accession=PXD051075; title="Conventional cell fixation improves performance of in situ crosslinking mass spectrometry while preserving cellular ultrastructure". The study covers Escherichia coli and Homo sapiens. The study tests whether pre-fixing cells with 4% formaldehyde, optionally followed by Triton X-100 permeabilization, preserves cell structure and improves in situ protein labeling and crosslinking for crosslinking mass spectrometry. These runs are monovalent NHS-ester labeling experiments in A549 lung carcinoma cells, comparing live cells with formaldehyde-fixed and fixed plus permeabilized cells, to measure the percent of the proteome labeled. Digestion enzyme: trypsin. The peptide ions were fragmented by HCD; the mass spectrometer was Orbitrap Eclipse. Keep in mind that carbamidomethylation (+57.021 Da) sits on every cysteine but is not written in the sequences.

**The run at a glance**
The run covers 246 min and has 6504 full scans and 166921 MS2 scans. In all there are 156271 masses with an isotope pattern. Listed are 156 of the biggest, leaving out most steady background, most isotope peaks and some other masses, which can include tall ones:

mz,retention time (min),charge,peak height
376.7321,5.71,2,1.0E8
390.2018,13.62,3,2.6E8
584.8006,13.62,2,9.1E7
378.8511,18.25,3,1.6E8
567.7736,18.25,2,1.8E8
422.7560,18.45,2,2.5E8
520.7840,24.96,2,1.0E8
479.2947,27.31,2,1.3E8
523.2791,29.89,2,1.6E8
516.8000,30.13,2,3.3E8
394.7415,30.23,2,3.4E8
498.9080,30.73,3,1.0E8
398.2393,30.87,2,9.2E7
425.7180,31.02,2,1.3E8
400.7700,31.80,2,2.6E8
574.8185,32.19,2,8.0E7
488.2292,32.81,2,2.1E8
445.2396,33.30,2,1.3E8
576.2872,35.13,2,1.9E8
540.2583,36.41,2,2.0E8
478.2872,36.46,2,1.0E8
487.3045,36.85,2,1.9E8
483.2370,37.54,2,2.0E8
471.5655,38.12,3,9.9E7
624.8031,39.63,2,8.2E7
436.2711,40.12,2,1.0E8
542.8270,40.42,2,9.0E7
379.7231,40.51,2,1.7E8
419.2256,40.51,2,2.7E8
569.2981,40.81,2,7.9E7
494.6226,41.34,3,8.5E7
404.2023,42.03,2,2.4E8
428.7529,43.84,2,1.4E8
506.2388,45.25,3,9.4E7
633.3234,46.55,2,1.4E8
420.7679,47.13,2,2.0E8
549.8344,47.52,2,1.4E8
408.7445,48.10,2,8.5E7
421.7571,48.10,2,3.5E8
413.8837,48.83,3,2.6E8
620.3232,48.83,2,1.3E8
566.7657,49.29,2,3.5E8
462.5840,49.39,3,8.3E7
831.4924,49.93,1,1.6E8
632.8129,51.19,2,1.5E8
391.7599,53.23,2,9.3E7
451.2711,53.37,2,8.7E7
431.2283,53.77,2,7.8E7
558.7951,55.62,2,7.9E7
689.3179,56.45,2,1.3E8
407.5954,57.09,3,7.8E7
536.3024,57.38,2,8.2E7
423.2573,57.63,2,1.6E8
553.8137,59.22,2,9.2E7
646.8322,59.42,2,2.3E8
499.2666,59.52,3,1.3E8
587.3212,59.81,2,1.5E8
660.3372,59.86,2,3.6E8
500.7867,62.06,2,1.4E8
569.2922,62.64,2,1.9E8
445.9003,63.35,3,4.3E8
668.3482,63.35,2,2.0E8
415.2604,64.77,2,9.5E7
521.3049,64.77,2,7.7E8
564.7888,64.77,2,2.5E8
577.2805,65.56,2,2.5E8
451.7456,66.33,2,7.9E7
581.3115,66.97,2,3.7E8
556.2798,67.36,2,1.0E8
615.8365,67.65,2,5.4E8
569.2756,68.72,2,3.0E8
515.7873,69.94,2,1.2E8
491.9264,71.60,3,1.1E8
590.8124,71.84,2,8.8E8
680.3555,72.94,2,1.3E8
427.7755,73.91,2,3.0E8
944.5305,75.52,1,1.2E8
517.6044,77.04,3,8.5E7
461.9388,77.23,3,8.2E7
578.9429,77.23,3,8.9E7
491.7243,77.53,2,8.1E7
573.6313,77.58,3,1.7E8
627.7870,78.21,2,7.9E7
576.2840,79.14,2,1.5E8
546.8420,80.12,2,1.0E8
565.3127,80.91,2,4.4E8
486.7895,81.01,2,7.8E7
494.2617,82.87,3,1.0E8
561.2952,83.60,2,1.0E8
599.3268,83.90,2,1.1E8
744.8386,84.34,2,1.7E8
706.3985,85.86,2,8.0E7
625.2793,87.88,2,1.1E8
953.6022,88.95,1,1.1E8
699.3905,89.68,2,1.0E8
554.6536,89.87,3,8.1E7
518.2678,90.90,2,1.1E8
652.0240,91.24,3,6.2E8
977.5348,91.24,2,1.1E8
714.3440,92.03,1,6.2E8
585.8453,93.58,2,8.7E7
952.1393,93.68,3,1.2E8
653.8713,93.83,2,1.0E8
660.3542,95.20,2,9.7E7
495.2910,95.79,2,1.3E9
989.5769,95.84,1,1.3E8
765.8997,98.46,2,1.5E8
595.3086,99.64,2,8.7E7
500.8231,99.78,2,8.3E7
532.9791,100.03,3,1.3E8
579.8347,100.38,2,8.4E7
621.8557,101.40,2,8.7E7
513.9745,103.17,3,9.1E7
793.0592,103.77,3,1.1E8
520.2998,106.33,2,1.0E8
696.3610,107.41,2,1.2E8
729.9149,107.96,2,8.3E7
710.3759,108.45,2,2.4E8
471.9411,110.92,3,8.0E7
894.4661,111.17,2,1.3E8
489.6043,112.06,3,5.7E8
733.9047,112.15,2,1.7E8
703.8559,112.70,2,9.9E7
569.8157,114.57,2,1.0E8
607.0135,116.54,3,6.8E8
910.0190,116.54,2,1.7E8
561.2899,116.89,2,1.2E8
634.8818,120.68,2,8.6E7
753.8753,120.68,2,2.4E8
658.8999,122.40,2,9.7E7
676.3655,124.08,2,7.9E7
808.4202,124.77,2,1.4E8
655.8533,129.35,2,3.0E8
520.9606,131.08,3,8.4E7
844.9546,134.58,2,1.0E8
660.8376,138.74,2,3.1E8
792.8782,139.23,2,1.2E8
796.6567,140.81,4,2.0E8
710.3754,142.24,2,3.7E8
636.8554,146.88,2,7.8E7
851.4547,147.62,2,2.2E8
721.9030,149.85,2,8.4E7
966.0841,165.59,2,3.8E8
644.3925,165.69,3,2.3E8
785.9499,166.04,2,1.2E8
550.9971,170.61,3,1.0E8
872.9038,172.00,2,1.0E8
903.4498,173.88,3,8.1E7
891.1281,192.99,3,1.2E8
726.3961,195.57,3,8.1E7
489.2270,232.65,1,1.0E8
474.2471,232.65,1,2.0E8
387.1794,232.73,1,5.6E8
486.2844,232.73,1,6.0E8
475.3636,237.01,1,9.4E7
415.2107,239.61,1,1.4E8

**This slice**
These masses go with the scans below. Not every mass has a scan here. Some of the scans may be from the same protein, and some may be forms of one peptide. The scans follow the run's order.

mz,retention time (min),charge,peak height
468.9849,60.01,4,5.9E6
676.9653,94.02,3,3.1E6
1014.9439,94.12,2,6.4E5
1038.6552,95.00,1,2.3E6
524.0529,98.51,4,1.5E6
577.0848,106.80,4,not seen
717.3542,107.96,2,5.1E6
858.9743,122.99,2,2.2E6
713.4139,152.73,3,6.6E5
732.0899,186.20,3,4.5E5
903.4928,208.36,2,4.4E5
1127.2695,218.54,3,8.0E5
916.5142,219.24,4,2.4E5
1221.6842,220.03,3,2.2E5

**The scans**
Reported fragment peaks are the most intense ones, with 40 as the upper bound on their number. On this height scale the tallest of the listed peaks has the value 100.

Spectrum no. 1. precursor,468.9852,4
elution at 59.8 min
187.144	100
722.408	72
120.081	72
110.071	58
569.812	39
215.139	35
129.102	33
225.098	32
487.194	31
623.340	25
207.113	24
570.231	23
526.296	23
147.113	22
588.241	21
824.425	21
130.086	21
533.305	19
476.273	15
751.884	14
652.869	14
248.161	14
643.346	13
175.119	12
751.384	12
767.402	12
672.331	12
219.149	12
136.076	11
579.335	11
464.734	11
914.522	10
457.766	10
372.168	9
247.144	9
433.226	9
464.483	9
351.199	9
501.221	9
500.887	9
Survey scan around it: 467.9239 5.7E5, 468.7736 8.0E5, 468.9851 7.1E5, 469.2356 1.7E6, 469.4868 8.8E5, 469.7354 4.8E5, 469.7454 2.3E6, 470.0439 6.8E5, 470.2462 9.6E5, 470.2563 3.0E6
Suggested sequence: HSFDTFSHQRPCLLK
Est. probability: 0.99
Ions assigned:
- y(1), 147.113
- y(3)++, 187.144
- y(7), 914.522
- y(7)++, 457.766
- y(8)++, 526.296
- y(8)+++, 351.199
- y(9)++, 569.812
- y(10)++, 643.346
- y(12)++, 751.384
- b(2), 225.098
- b(3), 372.168
- b(4), 487.194
- b(5), 588.241
- b(12)+++, 500.887
- y(1)-H2O, 129.102
- y(1)-NH3, 130.086
- b(5)-H2O, 570.231
- precursor-H2O++++, 464.483
- imm H, 110.071
- imm F, 120.081
- precursor-H2O++++ isotope, 464.734
- b(12)+++ isotope, 501.221
- y(12)++ isotope, 751.884

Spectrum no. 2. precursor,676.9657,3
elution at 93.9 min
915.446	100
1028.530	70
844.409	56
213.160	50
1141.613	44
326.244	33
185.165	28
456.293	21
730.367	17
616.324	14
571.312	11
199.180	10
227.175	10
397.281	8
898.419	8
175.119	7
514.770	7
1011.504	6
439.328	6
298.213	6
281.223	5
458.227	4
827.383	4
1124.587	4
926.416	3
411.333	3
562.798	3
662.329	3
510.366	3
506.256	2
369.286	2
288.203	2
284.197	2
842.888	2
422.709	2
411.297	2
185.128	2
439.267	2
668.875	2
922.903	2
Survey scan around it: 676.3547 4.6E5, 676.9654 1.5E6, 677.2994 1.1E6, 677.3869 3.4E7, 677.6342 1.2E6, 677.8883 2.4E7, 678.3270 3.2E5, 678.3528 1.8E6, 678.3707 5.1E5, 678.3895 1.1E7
Suggested sequence: SPCYIDKDCDLDIVCR
Est. probability: 0.90
Ions assigned:
- y(1), 175.119
- y(5), 662.329
- y(13)++, 842.888
- y(14)++, 922.903
Likely co-fragmented peptide: LVILANNCPALR (2+, m/z 677.39): b(2) 213.160, y(2) 288.203, b(3) 326.244, b(4) 439.328, y(4) 456.293, b(5) 510.366, y(5) 616.324, y(6) 730.367, y(7) 844.409, y(8) 915.446, y(9) 1028.530, y(10) 1141.613

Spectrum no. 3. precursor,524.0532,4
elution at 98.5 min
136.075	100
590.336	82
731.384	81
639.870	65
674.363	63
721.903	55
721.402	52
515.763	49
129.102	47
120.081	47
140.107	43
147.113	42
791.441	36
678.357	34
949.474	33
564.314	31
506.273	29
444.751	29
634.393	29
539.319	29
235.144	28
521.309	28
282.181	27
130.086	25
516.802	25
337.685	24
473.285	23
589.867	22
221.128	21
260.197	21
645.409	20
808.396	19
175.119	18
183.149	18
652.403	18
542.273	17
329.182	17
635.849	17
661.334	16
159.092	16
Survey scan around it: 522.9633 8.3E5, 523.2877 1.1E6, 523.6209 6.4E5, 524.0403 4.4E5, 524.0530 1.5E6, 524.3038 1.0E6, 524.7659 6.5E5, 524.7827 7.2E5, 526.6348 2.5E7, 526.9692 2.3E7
Suggested sequence: EKPLALYVFSHNHK[Propionyl]LIK
Est. probability: 0.85
Ions assigned:
- y(1), 147.113
- y(2), 260.197
- y(7)++, 473.285
- y(8)++, 516.802
- y(9)++, 590.336
- y(10)++, 639.870
- y(11)++, 721.402
- b(5), 539.319
- b(6), 652.403
- y(1)-H2O, 129.102
- y(1)-NH3, 130.086
- b(5)-H2O, 521.309
- b(6)-H2O, 634.393
- PLA internal, 282.181
- imm F, 120.081
- imm Y, 136.075
- y(11)++ isotope, 721.903

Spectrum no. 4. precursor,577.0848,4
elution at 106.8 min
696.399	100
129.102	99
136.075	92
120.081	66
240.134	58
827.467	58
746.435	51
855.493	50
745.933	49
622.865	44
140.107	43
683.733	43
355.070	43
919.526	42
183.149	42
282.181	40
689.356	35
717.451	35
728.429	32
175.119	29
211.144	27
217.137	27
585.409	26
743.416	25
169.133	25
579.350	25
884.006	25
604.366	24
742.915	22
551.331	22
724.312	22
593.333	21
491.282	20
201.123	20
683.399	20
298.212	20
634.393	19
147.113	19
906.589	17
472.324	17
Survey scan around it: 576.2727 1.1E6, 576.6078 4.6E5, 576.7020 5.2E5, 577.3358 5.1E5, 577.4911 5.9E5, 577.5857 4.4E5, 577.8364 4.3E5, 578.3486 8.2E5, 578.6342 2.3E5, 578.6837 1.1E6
Relative to scan 3, the neutral mass is about 212.13 Da heavier. Shifted by that mass, divided by the ion's charge: that scan's y(2) to 472.324 (y(3) here), y(7)++ to 579.350 (y(8)++ here), y(8)++ to 622.865 (y(9)++ here), y(9)++ to 696.399 (y(10)++ here), y(10)++ to 745.933 (y(11)++ here).
Suggested sequence: EKPLALYVFSHNHK[Propionyl]LIK[Propionyl]R
Est. probability: 0.85
Ions assigned:
- y(1), 175.119
- y(3), 472.324
- y(4), 585.409
- y(6), 906.589
- y(8)++, 579.350
- y(9)++, 622.865
- y(10)++, 696.399
- y(11)++, 745.933
- y(12)++, 827.467
- y(13)++, 884.006
- y(14)++, 919.526
- y(16)+++, 683.399
- b(2)-H2O, 240.134
- b(6)-H2O, 634.393
- PL-CO internal, 183.149
- PL internal, 211.144
- PLA internal, 282.181
- K[Propionyl]L internal, 298.212
- imm F, 120.081
- imm Y, 136.075
- y(16)+++ isotope, 683.733
- y(11)++ isotope, 746.435

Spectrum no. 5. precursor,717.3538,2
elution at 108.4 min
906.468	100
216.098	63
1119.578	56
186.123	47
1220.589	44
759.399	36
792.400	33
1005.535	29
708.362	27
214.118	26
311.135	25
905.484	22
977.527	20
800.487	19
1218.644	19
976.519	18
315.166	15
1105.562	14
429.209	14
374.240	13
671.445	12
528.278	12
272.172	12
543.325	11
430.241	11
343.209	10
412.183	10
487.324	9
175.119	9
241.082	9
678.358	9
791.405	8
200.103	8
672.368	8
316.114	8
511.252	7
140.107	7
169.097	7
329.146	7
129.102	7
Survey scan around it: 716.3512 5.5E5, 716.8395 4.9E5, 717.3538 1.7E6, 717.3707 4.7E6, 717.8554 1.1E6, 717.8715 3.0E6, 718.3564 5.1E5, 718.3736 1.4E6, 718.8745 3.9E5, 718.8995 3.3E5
Suggested sequence: NVDEAINFINER
Est. probability: 0.99
Ions assigned:
- y(1), 175.119
- y(5), 678.358
- y(6), 792.400
- y(7), 905.484
- y(8), 976.519
- y(9), 1105.562
- y(10), 1220.589
- b(2), 214.118
- b(3), 329.146
- b(3)-H2O, 311.135
- a(2), 186.123
- DEA internal, 316.114
- y(8) isotope, 977.527
Likely co-fragmented peptide: TNVNVFSELSAPR (2+, m/z 717.37): b(2) 216.098, y(2) 272.172, b(3) 315.166, y(3) 343.209, b(4) 429.209, y(4) 430.241, b(5) 528.278, y(5) 543.325, y(6) 672.368, y(7) 759.399, y(8) 906.468, y(9) 1005.535, y(10) 1119.578, y(11) 1218.644

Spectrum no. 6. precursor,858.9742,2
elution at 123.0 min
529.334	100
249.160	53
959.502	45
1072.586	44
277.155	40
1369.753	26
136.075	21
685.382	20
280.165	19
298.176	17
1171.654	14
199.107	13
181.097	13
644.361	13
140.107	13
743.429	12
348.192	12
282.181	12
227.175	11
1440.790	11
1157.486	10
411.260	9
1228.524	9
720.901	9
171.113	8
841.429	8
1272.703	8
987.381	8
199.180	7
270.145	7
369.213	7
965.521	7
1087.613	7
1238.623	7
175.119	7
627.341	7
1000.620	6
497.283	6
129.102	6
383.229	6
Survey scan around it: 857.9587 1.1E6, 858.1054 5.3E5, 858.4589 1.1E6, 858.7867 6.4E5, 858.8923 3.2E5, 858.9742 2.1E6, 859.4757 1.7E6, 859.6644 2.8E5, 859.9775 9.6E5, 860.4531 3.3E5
Suggested sequence: YIAPTVLTDVDPK[Propionyl]TK
Est. probability: 0.85
Ions assigned:
- y(4), 529.334
- y(5), 644.361
- y(6), 743.429
- y(8), 959.502
- y(9), 1072.586
- y(10), 1171.654
- y(11), 1272.703
- y(12), 1369.753
- y(12)++, 685.382
- y(13), 1440.790
- y(13)++, 720.901
- b(2), 277.155
- b(3), 348.192
- y(1)-H2O, 129.102
- y(7)-NH3, 841.429
- a(2), 249.160
- PT-CO internal, 171.113
- PT-H2O internal, 181.097
- PT internal, 199.107
- APT internal, 270.145
- PTV-H2O internal, 280.165
- PK[Propionyl] internal, 282.181
- PTV internal, 298.176
- APTV internal, 369.213
- PK[Propionyl]T internal, 383.229
- PTVL internal, 411.260
- imm Y, 136.075

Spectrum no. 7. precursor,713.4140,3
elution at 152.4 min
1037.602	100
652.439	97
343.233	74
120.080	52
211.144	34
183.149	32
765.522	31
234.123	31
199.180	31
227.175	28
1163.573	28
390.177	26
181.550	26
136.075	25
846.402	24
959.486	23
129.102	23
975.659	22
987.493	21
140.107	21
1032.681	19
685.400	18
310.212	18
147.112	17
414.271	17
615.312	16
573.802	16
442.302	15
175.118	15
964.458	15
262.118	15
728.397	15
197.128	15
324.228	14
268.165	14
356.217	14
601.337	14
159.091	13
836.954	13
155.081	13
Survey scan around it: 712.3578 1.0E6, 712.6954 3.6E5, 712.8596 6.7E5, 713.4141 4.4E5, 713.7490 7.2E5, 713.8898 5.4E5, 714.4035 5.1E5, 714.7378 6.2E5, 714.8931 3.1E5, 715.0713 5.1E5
Suggested sequence: TKVMQEEIFGPILPIVPVK
Est. probability: 0.99
Ions assigned:
- y(1), 147.112
- y(3), 343.233
- y(4), 442.302
- y(6), 652.439
- y(7), 765.522
- y(9), 975.659
- y(10), 1032.681
- b(7), 846.402
- b(8), 959.486
- b(10), 1163.573
- y(1)-H2O, 129.102
- GPI internal, 268.165
- PIV internal, 310.212
- PIL internal, 324.228
- imm F, 120.080
Likely co-fragmented peptide: NFQPVIIFSFSK (2+, m/z 713.89): b(2) 262.118, b(3) 390.177, y(5) 615.312, y(6) 728.397, y(9) 1037.602

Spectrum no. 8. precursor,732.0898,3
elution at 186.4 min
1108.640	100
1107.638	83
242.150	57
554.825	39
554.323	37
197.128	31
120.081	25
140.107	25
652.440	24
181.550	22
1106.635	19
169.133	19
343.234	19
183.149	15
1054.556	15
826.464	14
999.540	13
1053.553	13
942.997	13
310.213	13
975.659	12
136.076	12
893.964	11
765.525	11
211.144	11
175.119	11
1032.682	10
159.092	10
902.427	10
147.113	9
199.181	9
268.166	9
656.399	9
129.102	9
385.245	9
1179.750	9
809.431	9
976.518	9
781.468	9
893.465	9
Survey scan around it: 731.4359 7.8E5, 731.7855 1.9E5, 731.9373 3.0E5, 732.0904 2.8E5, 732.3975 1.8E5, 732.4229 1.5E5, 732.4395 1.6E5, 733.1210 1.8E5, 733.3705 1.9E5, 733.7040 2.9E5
Against scan 7, this peptide measures about 56.03 Da heavier. Recurring here: scan 7's y(1), y(3), y(6), y(7), y(9) and y(10). Shifted by that mass: scan 7's b(7) to 902.427.
Suggested sequence: TK[Propionyl]VMQEEIFGPILPIVPVK
Est. probability: 0.90
Ions assigned:
- y(1), 147.113
- y(3), 343.234
- y(6), 652.440
- y(7), 765.525
- y(9), 975.659
- y(10), 1032.682
- y(11), 1179.750
- b(3), 385.245
- b(7), 902.427
- y(1)-H2O, 129.102
- b(2)-H2O, 268.166
- imm F, 120.081

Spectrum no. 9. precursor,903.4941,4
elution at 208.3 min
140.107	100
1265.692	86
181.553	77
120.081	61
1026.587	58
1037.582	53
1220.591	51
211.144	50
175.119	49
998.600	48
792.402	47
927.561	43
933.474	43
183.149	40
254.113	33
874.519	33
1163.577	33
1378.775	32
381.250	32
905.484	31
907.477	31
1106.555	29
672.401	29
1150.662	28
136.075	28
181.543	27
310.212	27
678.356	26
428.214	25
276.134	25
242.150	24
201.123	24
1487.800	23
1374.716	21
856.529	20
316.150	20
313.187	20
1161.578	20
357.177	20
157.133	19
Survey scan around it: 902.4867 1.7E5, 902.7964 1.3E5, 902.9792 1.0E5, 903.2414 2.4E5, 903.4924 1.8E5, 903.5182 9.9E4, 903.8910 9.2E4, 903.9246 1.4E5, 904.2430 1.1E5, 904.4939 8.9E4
Suggested sequence: TKVMQEEIFGPILPIVPVK[Propionyl]NVDEAINFINER as its M+2 isotope
Est. probability: 0.40
Ions assigned:
- y(1), 175.119
- y(5), 678.356
- y(6), 792.402
- y(7), 905.484
- y(10), 1220.591
- y(15)++, 907.477
- b(9), 1106.555
- b(10), 1163.577
- PIV internal, 310.212
- INE internal, 357.177
- PVK[Propionyl] internal, 381.250
- EAIN internal, 428.214
- imm F, 120.081

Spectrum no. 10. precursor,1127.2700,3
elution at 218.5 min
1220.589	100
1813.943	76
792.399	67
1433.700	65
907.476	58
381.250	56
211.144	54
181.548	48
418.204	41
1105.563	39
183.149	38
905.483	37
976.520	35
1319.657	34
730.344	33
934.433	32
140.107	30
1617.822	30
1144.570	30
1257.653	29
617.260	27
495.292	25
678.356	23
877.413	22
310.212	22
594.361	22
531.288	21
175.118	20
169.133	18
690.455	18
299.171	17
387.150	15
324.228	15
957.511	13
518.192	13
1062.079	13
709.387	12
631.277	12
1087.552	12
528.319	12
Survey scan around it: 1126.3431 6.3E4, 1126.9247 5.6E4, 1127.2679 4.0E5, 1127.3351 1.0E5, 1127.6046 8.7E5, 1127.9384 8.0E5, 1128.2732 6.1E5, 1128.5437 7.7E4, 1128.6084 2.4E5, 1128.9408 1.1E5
Relative to scan 5, this peptide measures about 1946.10 Da heavier. Recurring here: scan 5's y(1), y(5), y(6), y(7), y(8), y(9) and y(10).
Suggested sequence: VMQEEIFGPILPIVPVK[Propionyl]NVDEAINFINER
Est. probability: 0.90
Ions assigned:
- y(1), 175.118
- y(3), 418.204
- y(4), 531.288
- y(5), 678.356
- y(6), 792.399
- y(7), 905.483
- y(8), 976.520
- y(9), 1105.563
- y(10), 1220.589
- y(11), 1319.657
- y(12), 1433.700
- y(13), 1617.822
- y(15), 1813.943
- y(15)++, 907.476
- y(18)++, 1062.079
- b(5), 617.260
- b(6), 730.344
- b(7), 877.413
- b(8), 934.433
- b(10), 1144.570
- b(11), 1257.653
- y(9)-H2O, 1087.552
- PI-CO internal, 183.149
- PI internal, 211.144
- K[Propionyl]N internal, 299.171
- PIV internal, 310.212
- PIL internal, 324.228
- PVK[Propionyl] internal, 381.250
- QEE internal, 387.150
- PVK[Propionyl]N internal, 495.292
- MQEE internal, 518.192
- PVK[Propionyl]NV internal, 594.361
- PIVPVK[Propionyl] internal, 690.455
- PVK[Propionyl]NVD internal, 709.387

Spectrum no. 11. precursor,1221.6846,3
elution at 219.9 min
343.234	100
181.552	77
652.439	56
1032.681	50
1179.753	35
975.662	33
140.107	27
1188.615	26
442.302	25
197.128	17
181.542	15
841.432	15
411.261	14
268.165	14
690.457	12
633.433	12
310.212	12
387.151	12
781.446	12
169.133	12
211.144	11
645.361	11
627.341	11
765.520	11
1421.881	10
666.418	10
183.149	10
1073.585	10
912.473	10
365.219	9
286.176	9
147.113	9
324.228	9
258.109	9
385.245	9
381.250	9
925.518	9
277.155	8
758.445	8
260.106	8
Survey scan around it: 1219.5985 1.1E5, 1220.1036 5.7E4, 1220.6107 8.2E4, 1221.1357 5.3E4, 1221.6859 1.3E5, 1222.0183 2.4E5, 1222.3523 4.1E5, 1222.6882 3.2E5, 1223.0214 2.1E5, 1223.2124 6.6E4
Suggested sequence: YIAPTVLTDVDPK[Propionyl]TK[Propionyl]VMQEEIFGPILPIVPVK
Est. probability: 0.40
Ions assigned:
- y(1), 147.113
- y(3), 343.234
- y(4), 442.302
- y(6), 652.439
- y(7), 765.520
- y(9), 975.662
- y(10), 1032.681
- y(11), 1179.753
- y(13), 1421.881
- b(2), 277.155
- b(6), 645.361
- b(7), 758.445
- b(10), 1073.585
- b(11), 1188.615
- VP-CO internal, 169.133
- PI-CO internal, 183.149
- VP internal, 197.128
- PI internal, 211.144
- QE internal, 258.109
- MQ internal, 260.106
- GPI internal, 268.165
- K[Propionyl]T internal, 286.176
- PIV internal, 310.212
- PIL internal, 324.228
- GPIL internal, 381.250
- TK[Propionyl]V internal, 385.245
- QEE internal, 387.151
- PTVL internal, 411.261
- PILPIV internal, 633.433
- PK[Propionyl]TK[Propionyl]V internal, 666.418

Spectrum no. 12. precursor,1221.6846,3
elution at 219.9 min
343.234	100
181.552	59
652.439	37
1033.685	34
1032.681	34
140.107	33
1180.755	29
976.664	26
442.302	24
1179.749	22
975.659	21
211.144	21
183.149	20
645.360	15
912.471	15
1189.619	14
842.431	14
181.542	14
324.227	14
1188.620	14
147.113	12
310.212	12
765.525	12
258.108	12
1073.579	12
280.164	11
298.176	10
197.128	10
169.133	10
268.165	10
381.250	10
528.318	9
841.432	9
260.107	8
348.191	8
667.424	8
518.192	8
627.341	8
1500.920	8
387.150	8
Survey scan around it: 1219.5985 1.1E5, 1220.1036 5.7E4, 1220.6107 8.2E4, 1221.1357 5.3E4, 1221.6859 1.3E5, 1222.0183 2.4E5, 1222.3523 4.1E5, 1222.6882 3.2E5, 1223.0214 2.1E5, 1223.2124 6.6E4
Suggested sequence: YIAPTVLTDVDPK[Propionyl]TK[Propionyl]VMQEEIFGPILPIVPVK
Est. probability: 0.40
Ions assigned:
- y(1), 147.113
- y(3), 343.234
- y(4), 442.302
- y(6), 652.439
- y(7), 765.525
- y(9), 975.659
- y(10), 1032.681
- y(11), 1179.749
- b(3), 348.191
- b(6), 645.360
- b(10), 1073.579
- b(11), 1188.620
- VP-CO internal, 169.133
- PI-CO internal, 183.149
- VP internal, 197.128
- PI internal, 211.144
- QE internal, 258.108
- MQ internal, 260.107
- GPI internal, 268.165
- PTV-H2O internal, 280.164
- PTV internal, 298.176
- PIV internal, 310.212
- PIL internal, 324.227
- GPIL internal, 381.250
- QEE internal, 387.150
- MQEE internal, 518.192
- y(10) isotope, 1033.685
- y(11) isotope, 1180.755
- b(11) isotope, 1189.619

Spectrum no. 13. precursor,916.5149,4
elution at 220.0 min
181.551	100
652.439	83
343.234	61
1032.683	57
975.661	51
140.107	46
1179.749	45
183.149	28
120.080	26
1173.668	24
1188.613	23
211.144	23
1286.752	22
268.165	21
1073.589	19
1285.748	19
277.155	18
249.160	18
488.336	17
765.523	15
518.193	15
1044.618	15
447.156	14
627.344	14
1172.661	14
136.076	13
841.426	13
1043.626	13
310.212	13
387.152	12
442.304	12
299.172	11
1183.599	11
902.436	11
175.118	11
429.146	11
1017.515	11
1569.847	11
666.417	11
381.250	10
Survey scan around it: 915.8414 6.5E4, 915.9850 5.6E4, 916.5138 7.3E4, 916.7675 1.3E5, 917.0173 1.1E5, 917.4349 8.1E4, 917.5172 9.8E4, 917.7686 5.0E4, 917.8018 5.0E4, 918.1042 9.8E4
Suggested sequence: YIAPTVLTDVDPK[Propionyl]TK[Propionyl]VMQEEIFGPILPIVPVK
Est. probability: 0.35
Ions assigned:
- y(3), 343.234
- y(4), 442.304
- y(6), 652.439
- y(7), 765.523
- y(9), 975.661
- y(9)++, 488.336
- y(10), 1032.683
- y(11), 1179.749
- b(2), 277.155
- b(10), 1073.589
- b(11), 1188.613
- b(6)-H2O, 627.344
- a(2), 249.160
- PI-CO internal, 183.149
- PI internal, 211.144
- GPI internal, 268.165
- PIV internal, 310.212
- GPIL internal, 381.250
- QEE internal, 387.152
- MQEE internal, 518.193
- PK[Propionyl]TK[Propionyl]V internal, 666.417
- imm F, 120.080
- imm Y, 136.076

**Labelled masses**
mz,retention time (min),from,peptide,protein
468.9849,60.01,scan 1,HSFDTFSHQRPCLLK,ALDH3A2
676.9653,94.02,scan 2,SPCYIDKDCDLDIVCR,ALDH3A2
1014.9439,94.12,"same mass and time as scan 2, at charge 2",SPCYIDKDCDLDIVCR,ALDH3A2
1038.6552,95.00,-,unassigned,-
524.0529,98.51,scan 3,EKPLALYVFSHNHK[Propionyl]LIK,ALDH3A2
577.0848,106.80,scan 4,EKPLALYVFSHNHK[Propionyl]LIK[Propionyl]R,ALDH3A2
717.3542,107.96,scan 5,NVDEAINFINER,ALDH3A2
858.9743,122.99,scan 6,YIAPTVLTDVDPK[Propionyl]TK,ALDH3A2
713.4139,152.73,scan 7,TKVMQEEIFGPILPIVPVK,ALDH3A2
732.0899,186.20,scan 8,TK[Propionyl]VMQEEIFGPILPIVPVK,ALDH3A2
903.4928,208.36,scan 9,TKVMQEEIFGPILPIVPVK[Propionyl]NVDEAINFINER as its M+2 isotope (only a guess),"ALDH3A2, if the peptide is right"
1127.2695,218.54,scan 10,VMQEEIFGPILPIVPVK[Propionyl]NVDEAINFINER,ALDH3A2
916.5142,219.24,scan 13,YIAPTVLTDVDPK[Propionyl]TK[Propionyl]VMQEEIFGPILPIVPVK (only a guess),"ALDH3A2, if the peptide is right"
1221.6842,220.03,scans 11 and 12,YIAPTVLTDVDPK[Propionyl]TK[Propionyl]VMQEEIFGPILPIVPVK (only a guess),"ALDH3A2, if the peptide is right"

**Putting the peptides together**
- Scans 1, 2, 3, 4, 5, 6, 7, 8 and 10: 8 peptides of Aldehyde dehydrogenase family 3 member A2 (ALDH3A2, P51648). These scans cover residues 212-227, 312-373 and 414-428 of its 485 residues. Scans 9, 11, 12 and 13 may belong here too.